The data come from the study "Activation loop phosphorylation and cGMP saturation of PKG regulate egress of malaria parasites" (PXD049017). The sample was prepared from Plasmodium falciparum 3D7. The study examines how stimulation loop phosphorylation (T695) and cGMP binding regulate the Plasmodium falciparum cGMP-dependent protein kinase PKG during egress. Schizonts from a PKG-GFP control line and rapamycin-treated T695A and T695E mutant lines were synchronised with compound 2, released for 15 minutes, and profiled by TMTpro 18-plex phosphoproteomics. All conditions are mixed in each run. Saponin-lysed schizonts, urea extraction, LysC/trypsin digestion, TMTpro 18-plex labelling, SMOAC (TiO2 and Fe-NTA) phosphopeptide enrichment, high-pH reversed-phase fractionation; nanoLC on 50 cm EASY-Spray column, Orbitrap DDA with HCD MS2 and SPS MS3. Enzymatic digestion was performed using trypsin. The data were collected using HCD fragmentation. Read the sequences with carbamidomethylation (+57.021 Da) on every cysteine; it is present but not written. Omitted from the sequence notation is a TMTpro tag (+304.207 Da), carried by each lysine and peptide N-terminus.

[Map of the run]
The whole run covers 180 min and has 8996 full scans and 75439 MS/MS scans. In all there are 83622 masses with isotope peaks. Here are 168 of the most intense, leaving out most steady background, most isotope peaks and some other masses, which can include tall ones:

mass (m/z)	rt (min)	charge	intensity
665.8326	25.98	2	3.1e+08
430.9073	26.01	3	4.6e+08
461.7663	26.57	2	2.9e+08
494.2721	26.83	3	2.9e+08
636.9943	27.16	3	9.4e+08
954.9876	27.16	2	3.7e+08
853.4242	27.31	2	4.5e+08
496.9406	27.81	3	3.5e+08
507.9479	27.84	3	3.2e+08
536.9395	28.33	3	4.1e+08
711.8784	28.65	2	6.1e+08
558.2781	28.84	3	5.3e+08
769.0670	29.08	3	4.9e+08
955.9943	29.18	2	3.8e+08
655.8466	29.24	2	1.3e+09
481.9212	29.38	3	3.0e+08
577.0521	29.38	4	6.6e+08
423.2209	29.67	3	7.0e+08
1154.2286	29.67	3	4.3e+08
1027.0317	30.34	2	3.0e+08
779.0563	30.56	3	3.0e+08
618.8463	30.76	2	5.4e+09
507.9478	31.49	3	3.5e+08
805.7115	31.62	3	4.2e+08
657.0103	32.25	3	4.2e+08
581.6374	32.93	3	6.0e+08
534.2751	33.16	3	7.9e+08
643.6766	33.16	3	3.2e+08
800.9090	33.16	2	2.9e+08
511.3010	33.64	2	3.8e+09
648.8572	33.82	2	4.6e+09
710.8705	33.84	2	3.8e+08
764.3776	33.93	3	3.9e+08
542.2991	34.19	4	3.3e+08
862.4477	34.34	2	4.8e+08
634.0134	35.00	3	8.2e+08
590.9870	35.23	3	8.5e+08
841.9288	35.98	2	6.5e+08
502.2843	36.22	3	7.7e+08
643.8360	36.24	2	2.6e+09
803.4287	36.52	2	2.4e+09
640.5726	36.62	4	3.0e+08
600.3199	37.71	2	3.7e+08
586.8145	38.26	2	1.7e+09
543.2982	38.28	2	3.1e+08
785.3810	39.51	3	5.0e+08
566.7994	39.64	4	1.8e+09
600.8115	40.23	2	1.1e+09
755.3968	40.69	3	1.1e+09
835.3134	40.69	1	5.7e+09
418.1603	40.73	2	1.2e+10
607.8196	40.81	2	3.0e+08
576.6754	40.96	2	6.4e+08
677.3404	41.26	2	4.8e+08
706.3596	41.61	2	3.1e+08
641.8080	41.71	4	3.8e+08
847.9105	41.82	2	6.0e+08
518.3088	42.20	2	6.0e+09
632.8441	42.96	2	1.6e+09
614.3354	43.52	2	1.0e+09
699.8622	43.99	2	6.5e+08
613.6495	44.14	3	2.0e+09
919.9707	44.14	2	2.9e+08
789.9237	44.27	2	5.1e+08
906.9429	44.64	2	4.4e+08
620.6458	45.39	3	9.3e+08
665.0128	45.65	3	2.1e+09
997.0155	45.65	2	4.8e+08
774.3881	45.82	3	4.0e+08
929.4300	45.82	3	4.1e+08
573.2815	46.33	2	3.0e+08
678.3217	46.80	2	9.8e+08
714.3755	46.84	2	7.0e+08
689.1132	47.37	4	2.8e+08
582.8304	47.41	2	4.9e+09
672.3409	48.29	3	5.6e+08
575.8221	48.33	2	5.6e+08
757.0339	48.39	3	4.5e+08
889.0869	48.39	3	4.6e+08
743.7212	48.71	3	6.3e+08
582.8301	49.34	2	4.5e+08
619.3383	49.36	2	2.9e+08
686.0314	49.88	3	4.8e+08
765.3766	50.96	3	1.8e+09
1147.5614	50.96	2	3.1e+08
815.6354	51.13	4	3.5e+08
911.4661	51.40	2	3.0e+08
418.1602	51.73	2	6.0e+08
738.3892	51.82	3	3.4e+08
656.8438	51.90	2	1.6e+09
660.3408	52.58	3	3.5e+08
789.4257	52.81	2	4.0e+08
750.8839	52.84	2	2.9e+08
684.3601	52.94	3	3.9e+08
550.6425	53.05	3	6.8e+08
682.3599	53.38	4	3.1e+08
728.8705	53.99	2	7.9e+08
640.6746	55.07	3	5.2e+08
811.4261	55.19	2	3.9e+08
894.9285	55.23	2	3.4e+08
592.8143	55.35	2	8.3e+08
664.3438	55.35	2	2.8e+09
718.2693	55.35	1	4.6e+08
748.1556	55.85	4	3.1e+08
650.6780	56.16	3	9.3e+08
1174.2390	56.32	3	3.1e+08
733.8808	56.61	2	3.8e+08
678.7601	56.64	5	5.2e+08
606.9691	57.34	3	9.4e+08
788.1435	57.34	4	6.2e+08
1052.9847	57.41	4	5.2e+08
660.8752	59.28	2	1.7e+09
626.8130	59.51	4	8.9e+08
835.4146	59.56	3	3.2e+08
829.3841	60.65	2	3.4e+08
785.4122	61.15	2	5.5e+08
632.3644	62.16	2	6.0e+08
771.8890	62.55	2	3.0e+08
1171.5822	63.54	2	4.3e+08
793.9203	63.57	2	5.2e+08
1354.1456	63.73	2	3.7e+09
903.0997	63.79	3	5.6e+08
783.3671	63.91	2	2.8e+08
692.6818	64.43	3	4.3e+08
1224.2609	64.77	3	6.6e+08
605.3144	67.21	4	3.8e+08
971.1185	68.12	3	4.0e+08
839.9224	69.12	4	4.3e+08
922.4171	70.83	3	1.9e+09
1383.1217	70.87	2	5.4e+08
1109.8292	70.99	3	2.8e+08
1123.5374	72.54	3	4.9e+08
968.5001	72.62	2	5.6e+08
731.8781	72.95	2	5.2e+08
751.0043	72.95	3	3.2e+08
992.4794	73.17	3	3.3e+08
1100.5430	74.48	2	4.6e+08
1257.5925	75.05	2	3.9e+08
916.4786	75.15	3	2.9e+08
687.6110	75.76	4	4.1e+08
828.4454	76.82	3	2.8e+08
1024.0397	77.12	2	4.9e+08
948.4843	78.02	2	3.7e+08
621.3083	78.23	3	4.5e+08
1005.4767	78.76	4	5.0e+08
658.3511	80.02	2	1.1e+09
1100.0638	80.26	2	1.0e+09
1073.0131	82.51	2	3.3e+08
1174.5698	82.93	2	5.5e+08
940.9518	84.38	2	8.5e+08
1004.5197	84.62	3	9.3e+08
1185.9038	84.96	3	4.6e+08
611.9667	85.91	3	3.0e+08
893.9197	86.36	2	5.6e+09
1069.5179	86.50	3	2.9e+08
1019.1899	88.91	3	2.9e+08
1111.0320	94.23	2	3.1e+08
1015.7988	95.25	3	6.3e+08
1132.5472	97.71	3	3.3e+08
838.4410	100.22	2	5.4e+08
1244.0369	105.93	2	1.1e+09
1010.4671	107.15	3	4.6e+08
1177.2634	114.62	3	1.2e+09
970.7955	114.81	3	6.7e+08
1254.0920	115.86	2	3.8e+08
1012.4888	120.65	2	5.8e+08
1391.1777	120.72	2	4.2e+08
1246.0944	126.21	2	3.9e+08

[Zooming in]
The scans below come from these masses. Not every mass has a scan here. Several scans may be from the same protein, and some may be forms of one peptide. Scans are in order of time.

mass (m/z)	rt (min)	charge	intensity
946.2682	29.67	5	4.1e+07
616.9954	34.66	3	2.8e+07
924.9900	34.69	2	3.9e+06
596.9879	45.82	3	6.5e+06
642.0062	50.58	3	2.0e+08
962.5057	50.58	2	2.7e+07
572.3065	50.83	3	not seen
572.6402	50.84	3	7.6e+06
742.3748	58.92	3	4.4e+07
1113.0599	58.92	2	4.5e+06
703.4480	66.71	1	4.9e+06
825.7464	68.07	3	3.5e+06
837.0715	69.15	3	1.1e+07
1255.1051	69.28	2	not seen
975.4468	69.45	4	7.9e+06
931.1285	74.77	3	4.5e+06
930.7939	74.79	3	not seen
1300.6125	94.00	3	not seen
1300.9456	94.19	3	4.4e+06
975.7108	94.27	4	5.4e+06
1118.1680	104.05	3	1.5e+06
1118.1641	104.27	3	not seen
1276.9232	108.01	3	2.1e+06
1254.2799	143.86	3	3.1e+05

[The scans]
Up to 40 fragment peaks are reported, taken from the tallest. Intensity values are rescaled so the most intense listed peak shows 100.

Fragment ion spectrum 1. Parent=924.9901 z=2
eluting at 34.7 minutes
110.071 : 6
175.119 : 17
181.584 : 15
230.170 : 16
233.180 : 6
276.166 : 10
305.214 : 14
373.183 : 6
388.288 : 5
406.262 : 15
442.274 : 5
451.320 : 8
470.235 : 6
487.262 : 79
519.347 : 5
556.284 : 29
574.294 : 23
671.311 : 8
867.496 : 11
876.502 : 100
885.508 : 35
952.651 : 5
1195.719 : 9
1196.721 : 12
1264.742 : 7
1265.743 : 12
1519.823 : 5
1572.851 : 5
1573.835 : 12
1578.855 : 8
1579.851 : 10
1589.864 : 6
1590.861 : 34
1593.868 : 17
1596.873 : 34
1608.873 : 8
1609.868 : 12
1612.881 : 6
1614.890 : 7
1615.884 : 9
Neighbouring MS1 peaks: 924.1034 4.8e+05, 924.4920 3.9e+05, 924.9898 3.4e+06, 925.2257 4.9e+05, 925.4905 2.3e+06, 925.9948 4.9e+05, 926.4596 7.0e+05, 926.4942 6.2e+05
First choice: TIKEDS(ph)PNTR (confidence 99%)
Protein: FHA domain-containing protein (PF3D7_1419000, Q8ILR0)
Fragment ions: 175.119 [y1], 276.166 [y2], 305.214 [tag ion], 373.183 [y3-NH3], 406.262 [b1], 470.235 [y4-NH3], 487.262 [y4], 519.347 [b2], 556.284 [y5-H3PO4], 671.311 [y6-H3PO4], 1195.719 [b5], 1196.721 [b5 isotope], 1264.742 [b6-H3PO4]

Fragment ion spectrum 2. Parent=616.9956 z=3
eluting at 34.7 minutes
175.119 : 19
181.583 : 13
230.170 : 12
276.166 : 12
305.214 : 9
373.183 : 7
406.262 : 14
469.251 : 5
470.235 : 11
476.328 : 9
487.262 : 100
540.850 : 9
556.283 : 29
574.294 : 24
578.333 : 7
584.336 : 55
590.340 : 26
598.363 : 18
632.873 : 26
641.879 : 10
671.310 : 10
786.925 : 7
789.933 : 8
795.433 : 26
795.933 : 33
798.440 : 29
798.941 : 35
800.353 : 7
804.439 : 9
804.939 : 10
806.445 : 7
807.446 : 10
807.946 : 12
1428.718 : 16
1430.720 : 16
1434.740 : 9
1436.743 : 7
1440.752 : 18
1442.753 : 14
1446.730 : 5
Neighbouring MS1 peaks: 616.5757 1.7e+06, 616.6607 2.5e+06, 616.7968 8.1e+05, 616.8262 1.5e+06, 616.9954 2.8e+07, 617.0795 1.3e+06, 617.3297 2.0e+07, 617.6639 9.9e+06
Same neutral mass as scan 1, at another charge and at about the same time. Recurring here: that scan's b1, y1, y2 and y4.
First choice: TIKEDS(ph)PNTR (confidence 99%)
Protein: FHA domain-containing protein (PF3D7_1419000, Q8ILR0)
Fragment ions: 175.119 [y1], 276.166 [y2], 305.214 [tag ion], 373.183 [y3-NH3], 406.262 [b1], 469.251 [y4-H2O], 470.235 [y4-NH3], 476.328 [b3++], 487.262 [y4], 540.850 [b4++], 556.283 [y5-H3PO4], 584.336 [precursor-H3PO4+++], 598.363 [b5++], 632.873 [b6-H3PO4++], 671.310 [y6-H3PO4], 800.353 [y7-H3PO4], 1442.753 [b7-NH3]

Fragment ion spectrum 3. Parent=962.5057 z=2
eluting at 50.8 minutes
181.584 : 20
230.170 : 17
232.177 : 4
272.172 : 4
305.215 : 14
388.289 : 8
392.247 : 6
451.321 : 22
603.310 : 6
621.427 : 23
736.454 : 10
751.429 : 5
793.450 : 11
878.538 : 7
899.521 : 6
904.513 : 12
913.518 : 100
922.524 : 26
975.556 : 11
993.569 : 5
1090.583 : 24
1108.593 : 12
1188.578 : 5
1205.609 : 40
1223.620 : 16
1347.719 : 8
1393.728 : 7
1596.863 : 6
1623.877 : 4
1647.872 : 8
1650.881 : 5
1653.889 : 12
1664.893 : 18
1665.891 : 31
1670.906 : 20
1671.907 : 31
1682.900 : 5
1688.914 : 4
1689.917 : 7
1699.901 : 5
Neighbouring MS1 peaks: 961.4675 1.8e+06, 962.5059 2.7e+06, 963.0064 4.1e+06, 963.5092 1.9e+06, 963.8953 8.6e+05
First choice: STSGRLS(ph)DDGIK (confidence 85%) / STS(ph)GRLSDDGIK (confidence 5%)
The peaks do not settle the modification site.
Protein: Ribonucleoside-diphosphate reductase (PF3D7_1437200, Q8IL94)
Fragment ions (first sequence): 305.215 [tag ion], 392.247 [b1], 451.321 [y1], 603.310 [b9-H3PO4++], 621.427 [y3], 736.454 [y4], 793.450 [b5], 913.518 [precursor-H3PO4++], 975.556 [b7-H3PO4], 1090.583 [b8-H3PO4], 1205.609 [b9-H3PO4]

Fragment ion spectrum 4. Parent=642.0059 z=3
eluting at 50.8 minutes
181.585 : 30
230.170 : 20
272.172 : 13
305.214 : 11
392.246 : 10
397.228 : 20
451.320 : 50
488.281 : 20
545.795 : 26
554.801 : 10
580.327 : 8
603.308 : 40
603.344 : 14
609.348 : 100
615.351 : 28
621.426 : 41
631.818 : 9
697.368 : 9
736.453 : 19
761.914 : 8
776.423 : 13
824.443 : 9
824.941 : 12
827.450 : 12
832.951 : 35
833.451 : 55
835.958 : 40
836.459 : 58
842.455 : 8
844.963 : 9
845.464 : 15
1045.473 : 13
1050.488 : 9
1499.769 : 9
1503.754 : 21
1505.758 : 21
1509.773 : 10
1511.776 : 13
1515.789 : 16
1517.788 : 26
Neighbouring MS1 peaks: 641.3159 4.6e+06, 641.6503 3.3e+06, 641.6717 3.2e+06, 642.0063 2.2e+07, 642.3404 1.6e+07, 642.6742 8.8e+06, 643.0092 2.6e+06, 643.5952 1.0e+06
The same neutral mass as scan 3, in a different charge state and at about the same time. The peaks in common include that scan's b1, y1, y3 and y4.
First choice: STSGRLS(ph)DDGIK (confidence 99%)
Protein: Ribonucleoside-diphosphate reductase (PF3D7_1437200, Q8IL94)
Fragment ions: 305.214 [tag ion], 392.246 [b1], 397.228 [b5++], 451.320 [y1], 488.281 [b7-H3PO4++], 545.795 [b8-H3PO4++], 580.327 [b3], 603.308 [b9-H3PO4++], 609.348 [precursor-H3PO4+++], 621.426 [y3], 631.818 [b10-H3PO4++], 736.453 [y4], 776.423 [b5-NH3]

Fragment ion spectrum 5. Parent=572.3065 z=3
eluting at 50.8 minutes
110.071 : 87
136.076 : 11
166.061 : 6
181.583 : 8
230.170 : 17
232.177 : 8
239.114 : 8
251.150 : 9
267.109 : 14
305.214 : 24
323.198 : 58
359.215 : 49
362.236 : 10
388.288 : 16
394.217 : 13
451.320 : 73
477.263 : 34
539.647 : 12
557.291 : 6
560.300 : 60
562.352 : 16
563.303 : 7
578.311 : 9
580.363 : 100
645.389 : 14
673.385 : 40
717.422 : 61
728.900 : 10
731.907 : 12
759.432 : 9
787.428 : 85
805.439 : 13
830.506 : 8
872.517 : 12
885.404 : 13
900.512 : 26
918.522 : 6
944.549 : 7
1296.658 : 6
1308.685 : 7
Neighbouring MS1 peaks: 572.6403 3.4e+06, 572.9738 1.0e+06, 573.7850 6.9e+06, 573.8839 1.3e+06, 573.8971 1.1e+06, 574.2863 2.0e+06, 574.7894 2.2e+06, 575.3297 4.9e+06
First choice: GDT(ph)INIHEK (confidence 99%)
Protein: FHA domain-containing protein (PF3D7_1419000, Q8ILR0)
Fragment ions: 110.071 [imm. H], 239.114 [int. HE-CO], 251.150 [int. IH], 267.109 [int. HE], 305.214 [tag ion], 359.215 [y3++], 362.236 [b1], 451.320 [y1], 477.263 [b2], 539.647 [precursor-H3PO4+++], 560.300 [b3-H3PO4], 562.352 [y2-H2O], 580.363 [y2], 673.385 [b4-H3PO4], 717.422 [y3], 787.428 [b5-H3PO4], 830.506 [y4], 885.404 [b5], 900.512 [b6-H3PO4], 944.549 [y5]

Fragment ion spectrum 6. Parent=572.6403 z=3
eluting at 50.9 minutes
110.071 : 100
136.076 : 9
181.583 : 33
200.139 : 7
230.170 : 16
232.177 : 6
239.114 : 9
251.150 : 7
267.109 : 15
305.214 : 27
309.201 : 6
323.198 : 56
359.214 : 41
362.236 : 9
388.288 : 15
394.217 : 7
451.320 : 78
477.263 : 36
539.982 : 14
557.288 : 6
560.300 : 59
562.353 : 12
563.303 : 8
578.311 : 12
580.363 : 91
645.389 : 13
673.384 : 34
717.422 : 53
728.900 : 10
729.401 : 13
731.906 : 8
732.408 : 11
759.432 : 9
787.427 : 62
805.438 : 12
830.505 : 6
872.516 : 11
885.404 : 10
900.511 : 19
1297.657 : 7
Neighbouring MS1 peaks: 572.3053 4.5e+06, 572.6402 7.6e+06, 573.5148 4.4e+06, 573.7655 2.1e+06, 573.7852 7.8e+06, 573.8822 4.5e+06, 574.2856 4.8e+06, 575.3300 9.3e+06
First choice: GDT(ph)INIHEK via the M+1 peak (confidence 99%)
Protein: FHA domain-containing protein (PF3D7_1419000, Q8ILR0)
Fragment ions: 110.071 [imm. H], 239.114 [int. HE-CO], 251.150 [int. IH], 267.109 [int. HE], 305.214 [tag ion], 359.214 [y3++], 362.236 [b1], 451.320 [y1], 477.263 [b2], 560.300 [b3-H3PO4], 562.353 [y2-H2O], 580.363 [y2], 673.384 [b4-H3PO4], 717.422 [y3], 787.427 [b5-H3PO4], 830.505 [y4], 885.404 [b5], 900.511 [b6-H3PO4]

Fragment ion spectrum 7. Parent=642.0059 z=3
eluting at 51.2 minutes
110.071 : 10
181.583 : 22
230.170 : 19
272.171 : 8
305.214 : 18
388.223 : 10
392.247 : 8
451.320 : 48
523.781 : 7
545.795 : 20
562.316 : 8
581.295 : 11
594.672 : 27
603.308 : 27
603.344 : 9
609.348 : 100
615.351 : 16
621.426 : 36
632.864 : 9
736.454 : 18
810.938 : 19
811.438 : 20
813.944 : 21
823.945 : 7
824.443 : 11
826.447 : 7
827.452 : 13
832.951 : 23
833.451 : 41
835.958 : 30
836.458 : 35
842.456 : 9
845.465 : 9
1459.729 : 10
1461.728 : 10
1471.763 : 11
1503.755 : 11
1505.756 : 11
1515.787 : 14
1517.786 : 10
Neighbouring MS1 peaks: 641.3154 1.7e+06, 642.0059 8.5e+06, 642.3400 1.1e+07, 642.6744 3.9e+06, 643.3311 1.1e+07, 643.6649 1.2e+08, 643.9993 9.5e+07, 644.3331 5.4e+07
The same precursor as scan 4 and at about the same time. A modification may sit on another residue here, which would move the fragments between the two sites. The peaks in common include scan 4's b1, y1, y3 and y4.
First choice: STS(ph)GRLSDDGIK (confidence 70%) / ST(ph)SGRLSDDGIK (confidence 25%)
The peaks do not settle the modification site.
Protein: Ribonucleoside-diphosphate reductase (PF3D7_1437200, Q8IL94)
Fragment ions (first sequence): 305.214 [tag ion], 388.223 [b5-H3PO4++], 392.247 [b1], 451.320 [y1], 545.795 [b8-H3PO4++], 562.316 [b3-H3PO4], 603.308 [b9-H3PO4++], 609.348 [precursor-H3PO4+++], 621.426 [y3], 632.864 [y9++], 736.454 [y4]

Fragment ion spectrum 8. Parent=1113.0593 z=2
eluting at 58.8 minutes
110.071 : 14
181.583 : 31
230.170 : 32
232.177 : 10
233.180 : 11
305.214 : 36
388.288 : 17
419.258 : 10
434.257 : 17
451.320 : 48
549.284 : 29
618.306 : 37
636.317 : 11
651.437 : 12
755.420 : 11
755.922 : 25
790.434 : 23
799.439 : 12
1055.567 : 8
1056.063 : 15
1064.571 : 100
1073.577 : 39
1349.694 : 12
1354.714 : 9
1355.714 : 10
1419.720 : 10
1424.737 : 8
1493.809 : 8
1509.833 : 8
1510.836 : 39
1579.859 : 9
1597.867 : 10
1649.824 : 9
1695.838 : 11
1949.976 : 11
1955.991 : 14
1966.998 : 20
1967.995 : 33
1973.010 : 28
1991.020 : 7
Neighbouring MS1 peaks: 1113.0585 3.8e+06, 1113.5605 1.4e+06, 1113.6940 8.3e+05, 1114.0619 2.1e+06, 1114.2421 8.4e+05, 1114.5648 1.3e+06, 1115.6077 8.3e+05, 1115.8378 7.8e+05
First choice: EDS(ph)PNTRFNESIK (confidence 90%)
Protein: FHA domain-containing protein (PF3D7_1419000, Q8ILR0)
Fragment ions: 305.214 [tag ion], 434.257 [b1], 451.320 [y1], 549.284 [b2], 618.306 [b3-H3PO4], 651.437 [y3], 755.420 [y10++], 1509.833 [y10]

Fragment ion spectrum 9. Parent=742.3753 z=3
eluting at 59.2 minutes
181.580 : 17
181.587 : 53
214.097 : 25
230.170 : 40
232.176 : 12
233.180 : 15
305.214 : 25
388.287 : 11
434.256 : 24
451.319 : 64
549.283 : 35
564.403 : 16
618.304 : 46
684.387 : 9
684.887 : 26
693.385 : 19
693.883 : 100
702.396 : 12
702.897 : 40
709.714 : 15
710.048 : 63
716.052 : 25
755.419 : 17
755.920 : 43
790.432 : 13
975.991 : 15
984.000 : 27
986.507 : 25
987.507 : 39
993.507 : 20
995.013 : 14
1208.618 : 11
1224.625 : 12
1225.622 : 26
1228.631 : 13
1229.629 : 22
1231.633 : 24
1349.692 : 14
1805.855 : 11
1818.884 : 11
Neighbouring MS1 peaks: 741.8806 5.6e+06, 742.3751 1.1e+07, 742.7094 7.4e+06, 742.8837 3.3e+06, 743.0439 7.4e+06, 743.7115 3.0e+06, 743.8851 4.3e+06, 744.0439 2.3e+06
The same neutral mass as scan 8, in a different charge state and at about the same time. Recurring here: scan 8's b1, b2, y1 and y10++.
First choice: EDS(ph)PNTRFNESIK (confidence 90%)
Protein: FHA domain-containing protein (PF3D7_1419000, Q8ILR0)
Fragment ions: 305.214 [tag ion], 434.256 [b1], 451.319 [y1], 549.283 [b2], 564.403 [y2], 618.304 [b3-H3PO4], 709.714 [precursor-H3PO4+++], 755.419 [y10++]

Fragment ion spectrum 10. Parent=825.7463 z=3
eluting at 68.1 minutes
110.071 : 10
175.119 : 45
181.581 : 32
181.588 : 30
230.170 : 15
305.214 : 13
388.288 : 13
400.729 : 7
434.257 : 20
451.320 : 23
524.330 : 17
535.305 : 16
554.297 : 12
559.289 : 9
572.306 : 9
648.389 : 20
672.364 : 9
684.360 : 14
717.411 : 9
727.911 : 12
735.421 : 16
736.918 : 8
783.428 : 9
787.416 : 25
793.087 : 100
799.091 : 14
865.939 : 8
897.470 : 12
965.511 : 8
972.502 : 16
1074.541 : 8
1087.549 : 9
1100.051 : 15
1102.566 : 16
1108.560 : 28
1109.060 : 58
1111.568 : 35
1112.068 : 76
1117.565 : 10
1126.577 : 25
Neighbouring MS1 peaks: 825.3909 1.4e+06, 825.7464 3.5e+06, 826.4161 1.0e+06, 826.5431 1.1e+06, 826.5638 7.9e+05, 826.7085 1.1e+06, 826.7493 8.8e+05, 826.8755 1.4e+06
First choice: ETISTES(ph)TVTQNVCPLRR (confidence 95%)
Protein: Ribonucleoside-diphosphate reductase (PF3D7_1437200, Q8IL94)
Fragment ions: 175.119 [y1], 305.214 [tag ion], 400.729 [y6++], 434.257 [b1], 524.330 [y4-NH3], 535.305 [b2], 572.306 [y9++], 648.389 [b3], 672.364 [y11++], 684.360 [y5-NH3], 717.411 [b4-H2O], 735.421 [b4], 783.428 [y6-NH3], 793.087 [precursor-H3PO4+++], 897.470 [y7-NH3], 965.511 [b6], 972.502 [y17-H3PO4++], 1126.577 [y9-NH3]

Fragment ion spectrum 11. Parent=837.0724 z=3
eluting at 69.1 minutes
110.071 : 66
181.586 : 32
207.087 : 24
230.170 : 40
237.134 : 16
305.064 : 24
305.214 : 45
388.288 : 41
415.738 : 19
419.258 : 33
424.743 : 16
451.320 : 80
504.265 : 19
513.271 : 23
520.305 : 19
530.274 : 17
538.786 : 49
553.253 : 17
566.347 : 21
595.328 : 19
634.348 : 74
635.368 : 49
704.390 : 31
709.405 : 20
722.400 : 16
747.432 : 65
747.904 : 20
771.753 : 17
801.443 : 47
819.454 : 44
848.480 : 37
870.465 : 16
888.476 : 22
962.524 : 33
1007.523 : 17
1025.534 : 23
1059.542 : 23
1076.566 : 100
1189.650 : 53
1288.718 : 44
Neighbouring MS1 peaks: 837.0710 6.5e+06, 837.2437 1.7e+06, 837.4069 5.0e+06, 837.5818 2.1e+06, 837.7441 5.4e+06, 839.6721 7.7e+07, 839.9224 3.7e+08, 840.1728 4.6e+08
First choice: NTNLTNNIVHS(ph)PSS(ph)DK (confidence 90%) / NTNLTNNIVHS(ph)PS(ph)SDK (confidence 10%)
The peaks do not settle the modification site.
Protein: FHA domain-containing protein (PF3D7_1419000, Q8ILR0)
Fragment ions (first sequence): 110.071 [imm. H], 237.134 [int. VH], 305.064 [int. HS(ph)], 305.214 [tag ion], 419.258 [b1], 451.320 [y1], 520.305 [b2], 566.347 [y2], 634.348 [b3], 635.368 [y3-H3PO4], 704.390 [b10-H2O++], 722.400 [y4-H3PO4], 747.432 [b4], 747.904 [b11-H3PO4++], 819.454 [y5-H3PO4], 848.480 [b5], 962.524 [b6], 1059.542 [b7-NH3], 1076.566 [b7], 1189.650 [b8], 1288.718 [b9]

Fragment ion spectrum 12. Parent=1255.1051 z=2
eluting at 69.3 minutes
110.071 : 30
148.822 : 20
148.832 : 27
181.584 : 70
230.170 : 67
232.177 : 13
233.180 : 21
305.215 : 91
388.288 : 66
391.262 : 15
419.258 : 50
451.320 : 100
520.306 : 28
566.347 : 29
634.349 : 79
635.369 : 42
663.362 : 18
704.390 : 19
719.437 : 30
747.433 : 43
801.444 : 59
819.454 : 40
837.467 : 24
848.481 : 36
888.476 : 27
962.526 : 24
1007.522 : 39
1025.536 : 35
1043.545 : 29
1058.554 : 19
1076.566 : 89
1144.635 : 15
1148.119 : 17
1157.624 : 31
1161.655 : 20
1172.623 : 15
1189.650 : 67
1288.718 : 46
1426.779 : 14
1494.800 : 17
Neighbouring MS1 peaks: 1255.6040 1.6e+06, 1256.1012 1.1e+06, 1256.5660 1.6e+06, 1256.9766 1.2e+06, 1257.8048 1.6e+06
The same neutral mass as scan 11, at another charge and at about the same time. Shared peaks include that scan's b4, b5, b6, b7, b8, b9, y1 and y2.
First choice: NTNLTNNIVHS(ph)PSS(ph)DK (confidence 80%) / NTNLTNNIVHS(ph)PS(ph)SDK (confidence 15%)
The peaks do not settle the modification site.
Protein: FHA domain-containing protein (PF3D7_1419000, Q8ILR0)
Fragment ions (first sequence): 110.071 [imm. H], 305.215 [tag ion], 391.262 [a1], 419.258 [b1], 451.320 [y1], 520.306 [b2], 566.347 [y2], 634.349 [b3], 635.369 [y3-H3PO4], 704.390 [b10-H2O++], 719.437 [a4], 747.433 [b4], 819.454 [y5-H3PO4], 848.481 [b5], 962.526 [b6], 1058.554 [b7-H2O], 1076.566 [b7], 1161.655 [a8], 1172.623 [b8-NH3], 1189.650 [b8], 1288.718 [b9], 1494.800 [b11-H3PO4]

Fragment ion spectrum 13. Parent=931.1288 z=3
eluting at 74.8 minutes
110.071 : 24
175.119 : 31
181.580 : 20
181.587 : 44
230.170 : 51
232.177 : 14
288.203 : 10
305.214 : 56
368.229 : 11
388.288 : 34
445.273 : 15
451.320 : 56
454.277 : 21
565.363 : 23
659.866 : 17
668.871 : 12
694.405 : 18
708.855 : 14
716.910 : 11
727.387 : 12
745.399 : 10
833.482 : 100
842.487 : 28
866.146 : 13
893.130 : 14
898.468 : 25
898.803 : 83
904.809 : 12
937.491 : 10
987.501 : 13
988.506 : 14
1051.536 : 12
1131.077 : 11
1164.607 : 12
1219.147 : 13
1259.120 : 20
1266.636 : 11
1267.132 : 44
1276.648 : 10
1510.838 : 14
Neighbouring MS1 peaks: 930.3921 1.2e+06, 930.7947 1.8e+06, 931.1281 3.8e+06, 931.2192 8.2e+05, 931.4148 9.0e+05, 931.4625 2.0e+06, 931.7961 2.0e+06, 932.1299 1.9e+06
First choice: EVSRETISTES(ph)TVTQNVCPLR via the M+1 peak (confidence 15%) / EVS(ph)RETISTESTVTQNVCPLR via the M+1 peak (confidence 15%) / EVSRETISTEST(ph)VTQNVCPLR via the M+1 peak (confidence 10%) / EVSRETIS(ph)TESTVTQNVCPLR via the M+1 peak (confidence 10%) / something unlisted (confidence 50%)
The peaks do not settle the modification site.
Protein: Ribonucleoside-diphosphate reductase (PF3D7_1437200, Q8IL94), if the peptide is right
Fragment ions (first sequence): 175.119 [y1], 288.203 [y2], 305.214 [tag ion], 368.229 [y3-NH3], 987.501 [y8], 988.506 [y8 isotope]

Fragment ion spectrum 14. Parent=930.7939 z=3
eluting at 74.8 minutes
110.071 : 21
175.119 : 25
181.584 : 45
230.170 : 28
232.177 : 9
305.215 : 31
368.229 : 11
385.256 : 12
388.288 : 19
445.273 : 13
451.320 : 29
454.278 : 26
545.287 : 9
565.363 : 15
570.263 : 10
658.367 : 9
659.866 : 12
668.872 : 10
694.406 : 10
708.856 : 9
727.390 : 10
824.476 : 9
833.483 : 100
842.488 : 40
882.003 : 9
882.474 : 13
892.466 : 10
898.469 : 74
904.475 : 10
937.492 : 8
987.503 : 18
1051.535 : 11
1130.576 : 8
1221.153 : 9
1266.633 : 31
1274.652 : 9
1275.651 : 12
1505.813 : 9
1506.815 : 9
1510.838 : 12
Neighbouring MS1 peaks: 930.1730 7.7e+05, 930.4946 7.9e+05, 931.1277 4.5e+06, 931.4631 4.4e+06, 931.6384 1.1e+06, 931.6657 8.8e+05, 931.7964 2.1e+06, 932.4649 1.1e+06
First choice: EVS(ph)RETISTESTVTQNVCPLR (confidence 30%) / EVSRETIS(ph)TESTVTQNVCPLR (confidence 25%) / EVSRET(ph)ISTESTVTQNVCPLR (confidence 20%) / EVSRETIST(ph)ESTVTQNVCPLR (confidence 15%) / something unlisted (confidence 10%)
The peaks do not settle the modification site.
Protein: Ribonucleoside-diphosphate reductase (PF3D7_1437200, Q8IL94)
Fragment ions (first sequence): 175.119 [y1], 305.215 [tag ion], 368.229 [y3-NH3], 385.256 [y3], 545.287 [y4], 987.503 [y8], 1274.652 [y11], 1275.651 [y11 isotope]

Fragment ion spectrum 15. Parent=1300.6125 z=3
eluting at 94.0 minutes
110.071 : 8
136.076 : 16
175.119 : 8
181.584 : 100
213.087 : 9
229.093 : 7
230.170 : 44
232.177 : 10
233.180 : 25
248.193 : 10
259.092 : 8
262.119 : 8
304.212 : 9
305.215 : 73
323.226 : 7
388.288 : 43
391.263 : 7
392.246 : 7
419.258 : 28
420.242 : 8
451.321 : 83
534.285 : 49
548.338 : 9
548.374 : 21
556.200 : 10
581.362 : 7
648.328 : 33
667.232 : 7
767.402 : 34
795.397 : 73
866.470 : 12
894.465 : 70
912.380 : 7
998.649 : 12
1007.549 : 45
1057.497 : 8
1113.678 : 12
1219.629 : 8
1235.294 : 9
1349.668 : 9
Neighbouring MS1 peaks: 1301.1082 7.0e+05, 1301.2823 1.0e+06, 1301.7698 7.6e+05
First choice: NDNFVLPDNNDEVRS(ph)DYS(ph)IDDKDK (confidence 45%) / NDNFVLPDNNDEVRS(ph)DY(ph)SIDDKDK (confidence 25%) / NDNFVLPDNNDEVRSDY(ph)S(ph)IDDKDK (confidence 20%)
The peaks do not settle the modification site.
Protein: DEAD box helicase, putative (PF3D7_1324500, Q8IE72)
Fragment ions (first sequence): 136.076 [imm. Y], 213.087 [int. PD], 229.093 [int. NN], 262.119 [int. NF], 305.215 [tag ion], 391.263 [a1], 419.258 [b1], 451.321 [y1], 534.285 [b2], 548.338 [y2-H2O], 556.200 [int. PDNND], 648.328 [b3], 767.402 [a4], 795.397 [b4], 866.470 [a5], 894.465 [b5], 998.649 [y3], 1007.549 [b6], 1113.678 [y4], 1219.629 [b8]

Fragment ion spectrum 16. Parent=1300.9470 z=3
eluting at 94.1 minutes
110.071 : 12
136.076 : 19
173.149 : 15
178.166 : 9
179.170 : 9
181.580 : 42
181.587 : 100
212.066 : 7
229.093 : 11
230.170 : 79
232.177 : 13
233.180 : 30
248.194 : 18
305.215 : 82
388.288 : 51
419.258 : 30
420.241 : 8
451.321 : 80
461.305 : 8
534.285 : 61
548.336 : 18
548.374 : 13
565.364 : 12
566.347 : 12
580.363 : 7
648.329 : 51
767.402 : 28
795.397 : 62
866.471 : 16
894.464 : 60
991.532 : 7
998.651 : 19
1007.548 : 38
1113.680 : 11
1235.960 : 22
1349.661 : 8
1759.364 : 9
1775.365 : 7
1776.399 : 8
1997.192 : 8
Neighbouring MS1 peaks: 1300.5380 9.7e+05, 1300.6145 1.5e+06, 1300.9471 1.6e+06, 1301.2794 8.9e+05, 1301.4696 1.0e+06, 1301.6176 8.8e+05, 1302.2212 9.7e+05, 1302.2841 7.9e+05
First choice: NDNFVLPDNNDEVRS(ph)DYS(ph)IDDKDK via the M+1 peak (confidence 40%) / NDNFVLPDNNDEVRS(ph)DY(ph)SIDDKDK via the M+1 peak (confidence 25%) / NDNFVLPDNNDEVRSDY(ph)S(ph)IDDKDK via the M+1 peak (confidence 20%)
The peaks do not settle the modification site.
Protein: DEAD box helicase, putative (PF3D7_1324500, Q8IE72)
Fragment ions (first sequence): 136.076 [imm. Y], 229.093 [int. NN], 305.215 [tag ion], 419.258 [b1], 451.321 [y1], 534.285 [b2], 548.336 [y2-H2O], 566.347 [y2], 648.329 [b3], 767.402 [a4], 795.397 [b4], 866.471 [a5], 894.464 [b5], 998.651 [y3], 1007.548 [b6], 1113.680 [y4]

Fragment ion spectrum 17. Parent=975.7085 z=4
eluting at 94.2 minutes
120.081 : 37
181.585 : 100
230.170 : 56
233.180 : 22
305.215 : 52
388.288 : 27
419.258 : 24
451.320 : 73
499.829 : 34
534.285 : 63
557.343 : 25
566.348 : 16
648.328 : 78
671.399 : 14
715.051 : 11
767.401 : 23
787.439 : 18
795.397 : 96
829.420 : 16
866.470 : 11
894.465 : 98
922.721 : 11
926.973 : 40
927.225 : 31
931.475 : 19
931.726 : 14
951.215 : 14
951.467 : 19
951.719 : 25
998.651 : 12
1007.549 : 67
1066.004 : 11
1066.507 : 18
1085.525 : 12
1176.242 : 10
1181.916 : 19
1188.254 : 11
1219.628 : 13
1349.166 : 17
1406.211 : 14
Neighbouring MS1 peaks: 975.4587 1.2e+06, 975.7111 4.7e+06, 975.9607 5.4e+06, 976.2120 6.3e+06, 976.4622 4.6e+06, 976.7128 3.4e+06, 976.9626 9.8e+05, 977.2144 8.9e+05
First choice: NDNFVLPDNNDEVRS(ph)DYS(ph)IDDKDK (confidence 95%)
Protein: DEAD box helicase, putative (PF3D7_1324500, Q8IE72)
Fragment ions: 120.081 [imm. F], 305.215 [tag ion], 419.258 [b1], 451.320 [y1], 499.829 [y3++], 534.285 [b2], 557.343 [y4++], 566.348 [y2], 648.328 [b3], 671.399 [y6++], 767.401 [a4], 787.439 [y8-H3PO4++], 795.397 [b4], 866.470 [a5], 894.465 [b5], 951.215 [precursor-H3PO4++++], 951.467 [precursor-H3PO4++++ isotope], 951.719 [precursor-H3PO4++++ 2nd isotope], 998.651 [y3], 1007.549 [b6], 1066.004 [b16-H3PO4++], 1066.507 [b16-H3PO4++ isotope], 1219.628 [b8]

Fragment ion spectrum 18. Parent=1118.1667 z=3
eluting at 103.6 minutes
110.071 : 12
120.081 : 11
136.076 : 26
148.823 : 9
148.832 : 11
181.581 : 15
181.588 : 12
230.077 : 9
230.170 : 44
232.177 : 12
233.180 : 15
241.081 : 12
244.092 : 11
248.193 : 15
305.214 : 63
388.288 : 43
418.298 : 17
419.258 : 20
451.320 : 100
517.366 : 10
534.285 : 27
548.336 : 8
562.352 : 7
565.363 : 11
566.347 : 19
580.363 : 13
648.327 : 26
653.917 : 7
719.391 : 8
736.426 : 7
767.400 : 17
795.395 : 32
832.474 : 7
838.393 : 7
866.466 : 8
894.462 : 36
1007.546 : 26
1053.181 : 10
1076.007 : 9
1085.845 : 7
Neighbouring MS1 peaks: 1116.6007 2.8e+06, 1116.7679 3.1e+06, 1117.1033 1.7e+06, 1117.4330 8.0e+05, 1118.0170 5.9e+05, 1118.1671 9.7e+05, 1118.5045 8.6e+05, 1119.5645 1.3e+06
First choice: NDNFVLPDNNDEVRS(ph)DYS(ph)IDDK (confidence 40%) / NDNFVLPDNNDEVRSDY(ph)S(ph)IDDK (confidence 25%) / NDNFVLPDNNDEVRS(ph)DY(ph)SIDDK (confidence 20%)
The peaks do not settle the modification site.
Protein: DEAD box helicase, putative (PF3D7_1324500, Q8IE72)
Fragment ions (first sequence): 120.081 [imm. F], 136.076 [imm. Y], 230.077 [int. DN], 305.214 [tag ion], 419.258 [b1], 451.320 [y1], 534.285 [b2], 548.336 [y2-H2O], 566.347 [y2], 648.327 [b3], 767.400 [a4], 795.395 [b4], 866.466 [a5], 894.462 [b5], 1007.546 [b6]

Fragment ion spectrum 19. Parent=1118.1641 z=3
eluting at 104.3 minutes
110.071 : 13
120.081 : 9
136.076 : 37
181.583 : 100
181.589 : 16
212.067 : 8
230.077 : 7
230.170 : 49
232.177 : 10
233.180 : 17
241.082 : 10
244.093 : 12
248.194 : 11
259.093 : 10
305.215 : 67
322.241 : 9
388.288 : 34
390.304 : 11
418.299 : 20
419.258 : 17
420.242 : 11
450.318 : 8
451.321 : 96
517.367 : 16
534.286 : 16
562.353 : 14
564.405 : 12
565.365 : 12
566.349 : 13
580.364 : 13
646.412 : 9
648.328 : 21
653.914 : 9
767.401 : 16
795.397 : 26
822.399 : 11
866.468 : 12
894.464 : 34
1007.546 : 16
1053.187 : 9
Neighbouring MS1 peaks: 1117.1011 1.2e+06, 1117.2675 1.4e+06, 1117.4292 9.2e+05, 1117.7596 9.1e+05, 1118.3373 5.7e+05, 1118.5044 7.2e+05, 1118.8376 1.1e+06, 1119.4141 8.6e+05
First choice: NDNFVLPDNNDEVRS(ph)DYS(ph)IDDK (confidence 40%) / NDNFVLPDNNDEVRSDY(ph)S(ph)IDDK (confidence 25%) / NDNFVLPDNNDEVRS(ph)DY(ph)SIDDK (confidence 20%)
The peaks do not settle the modification site.
Protein: DEAD box helicase, putative (PF3D7_1324500, Q8IE72)
Fragment ions (first sequence): 120.081 [imm. F], 136.076 [imm. Y], 305.215 [tag ion], 419.258 [b1], 451.321 [y1], 534.286 [b2], 566.349 [y2], 648.328 [b3], 767.401 [a4], 795.397 [b4], 866.468 [a5], 894.464 [b5], 1007.546 [b6]

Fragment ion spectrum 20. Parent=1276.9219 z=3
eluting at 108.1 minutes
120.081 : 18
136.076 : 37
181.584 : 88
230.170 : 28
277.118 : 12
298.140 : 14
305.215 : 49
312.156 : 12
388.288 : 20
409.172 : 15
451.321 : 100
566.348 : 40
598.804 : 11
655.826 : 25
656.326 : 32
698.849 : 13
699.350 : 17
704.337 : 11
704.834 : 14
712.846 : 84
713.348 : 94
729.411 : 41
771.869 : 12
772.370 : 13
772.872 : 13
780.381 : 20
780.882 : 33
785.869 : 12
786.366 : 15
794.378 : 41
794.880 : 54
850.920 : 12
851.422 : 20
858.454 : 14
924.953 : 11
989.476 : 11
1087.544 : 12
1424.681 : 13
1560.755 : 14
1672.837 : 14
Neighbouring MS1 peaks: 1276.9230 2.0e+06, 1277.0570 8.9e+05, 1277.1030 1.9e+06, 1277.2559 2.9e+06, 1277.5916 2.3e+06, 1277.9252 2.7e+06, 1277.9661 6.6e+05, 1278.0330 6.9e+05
First choice: RNYENNTNNYIFEVT(ph)DLEENNEYDK (confidence 90%)
Protein: Uncharacterized protein (PF3D7_1457400, Q8IKQ6)
Fragment ions: 120.081 [imm. F], 136.076 [imm. Y], 277.118 [int. FE], 305.215 [tag ion], 451.321 [y1], 566.348 [y2], 598.804 [b7++], 655.826 [b8++], 656.326 [b8++ isotope], 704.337 [b9-NH3++], 704.834 [b9-NH3++ isotope], 712.846 [b9++], 713.348 [b9++ isotope], 729.411 [y3], 785.869 [b10-NH3++], 786.366 [b10-NH3++ isotope], 794.378 [b10++], 794.880 [b10++ isotope], 850.920 [b11++], 851.422 [b11++ isotope], 858.454 [y4], 1424.681 [b9]

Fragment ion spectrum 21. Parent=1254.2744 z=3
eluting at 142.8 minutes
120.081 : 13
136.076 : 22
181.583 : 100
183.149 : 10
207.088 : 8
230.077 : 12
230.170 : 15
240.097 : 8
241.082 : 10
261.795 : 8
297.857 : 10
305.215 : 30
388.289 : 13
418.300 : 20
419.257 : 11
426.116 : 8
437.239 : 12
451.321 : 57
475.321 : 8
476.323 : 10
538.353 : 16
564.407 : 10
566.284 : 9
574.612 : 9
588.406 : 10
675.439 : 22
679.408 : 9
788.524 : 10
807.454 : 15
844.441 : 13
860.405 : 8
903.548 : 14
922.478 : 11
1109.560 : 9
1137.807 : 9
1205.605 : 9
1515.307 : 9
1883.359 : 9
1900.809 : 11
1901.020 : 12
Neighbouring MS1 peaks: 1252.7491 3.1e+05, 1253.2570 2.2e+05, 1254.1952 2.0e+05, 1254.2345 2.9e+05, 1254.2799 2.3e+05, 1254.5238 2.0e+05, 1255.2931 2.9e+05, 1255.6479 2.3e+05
First choice: unidentified

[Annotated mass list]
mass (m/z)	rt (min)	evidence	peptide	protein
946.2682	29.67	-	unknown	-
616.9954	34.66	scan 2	TIKEDS(ph)PNTR	FHA domain-containing protein (Q8ILR0)
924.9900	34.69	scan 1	TIKEDS(ph)PNTR	FHA domain-containing protein (Q8ILR0)
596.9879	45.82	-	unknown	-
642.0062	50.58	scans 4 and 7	STSGRLS(ph)DDGIK	Ribonucleoside-diphosphate reductase (Q8IL94)
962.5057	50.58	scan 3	STSGRLS(ph)DDGIK (site uncertain)	Ribonucleoside-diphosphate reductase (Q8IL94)
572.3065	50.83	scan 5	GDT(ph)INIHEK	FHA domain-containing protein (Q8ILR0)
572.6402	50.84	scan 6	GDT(ph)INIHEK via the M+1 peak	FHA domain-containing protein (Q8ILR0)
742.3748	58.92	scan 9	EDS(ph)PNTRFNESIK	FHA domain-containing protein (Q8ILR0)
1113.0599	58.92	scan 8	EDS(ph)PNTRFNESIK	FHA domain-containing protein (Q8ILR0)
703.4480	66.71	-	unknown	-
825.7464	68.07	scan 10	ETISTES(ph)TVTQNVCPLRR	Ribonucleoside-diphosphate reductase (Q8IL94)
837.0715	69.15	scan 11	NTNLTNNIVHS(ph)PSS(ph)DK (site uncertain)	FHA domain-containing protein (Q8ILR0)
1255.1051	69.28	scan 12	NTNLTNNIVHS(ph)PSS(ph)DK (site uncertain)	FHA domain-containing protein (Q8ILR0)
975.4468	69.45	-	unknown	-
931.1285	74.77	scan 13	EVSRETISTES(ph)TVTQNVCPLR via the M+1 peak (only a guess)	Ribonucleoside-diphosphate reductase (Q8IL94), if the peptide is right
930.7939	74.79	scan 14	EVS(ph)RETISTESTVTQNVCPLR (site uncertain)	Ribonucleoside-diphosphate reductase (Q8IL94)
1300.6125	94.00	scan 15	NDNFVLPDNNDEVRS(ph)DYS(ph)IDDKDK (site uncertain)	DEAD box helicase, putative (Q8IE72)
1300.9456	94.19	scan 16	NDNFVLPDNNDEVRS(ph)DYS(ph)IDDKDK via the M+1 peak (site uncertain)	DEAD box helicase, putative (Q8IE72)
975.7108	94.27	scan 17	NDNFVLPDNNDEVRS(ph)DYS(ph)IDDKDK	DEAD box helicase, putative (Q8IE72)
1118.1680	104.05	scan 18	NDNFVLPDNNDEVRS(ph)DYS(ph)IDDK (site uncertain)	DEAD box helicase, putative (Q8IE72)
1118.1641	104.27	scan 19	NDNFVLPDNNDEVRS(ph)DYS(ph)IDDK (site uncertain)	DEAD box helicase, putative (Q8IE72)
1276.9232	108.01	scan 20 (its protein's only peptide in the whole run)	RNYENNTNNYIFEVT(ph)DLEENNEYDK	Uncharacterized protein (Q8IKQ6) (rests on one peptide)
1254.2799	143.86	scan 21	unknown	-

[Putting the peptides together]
- Scans 1, 2, 5, 6, 8, 9, 11 and 12: 4 peptides of FHA domain-containing protein (PF3D7_1419000, Q8ILR0). These scans cover residues 70-85, 653-668 and 931-939 of its 1166 residues.
- Scans 3, 4, 7, 10 and 14: 3 peptides of Ribonucleoside-diphosphate reductase (PF3D7_1437200, Q8IL94). These scans cover residues 20-31 and 815-836 of its 847 residues. Scan 13 may belong here too.
- Scans 15, 16, 17, 18 and 19: 2 peptides of DEAD box helicase, putative (PF3D7_1324500, Q8IE72). These scans cover residues 197-220 of its 1099 residues.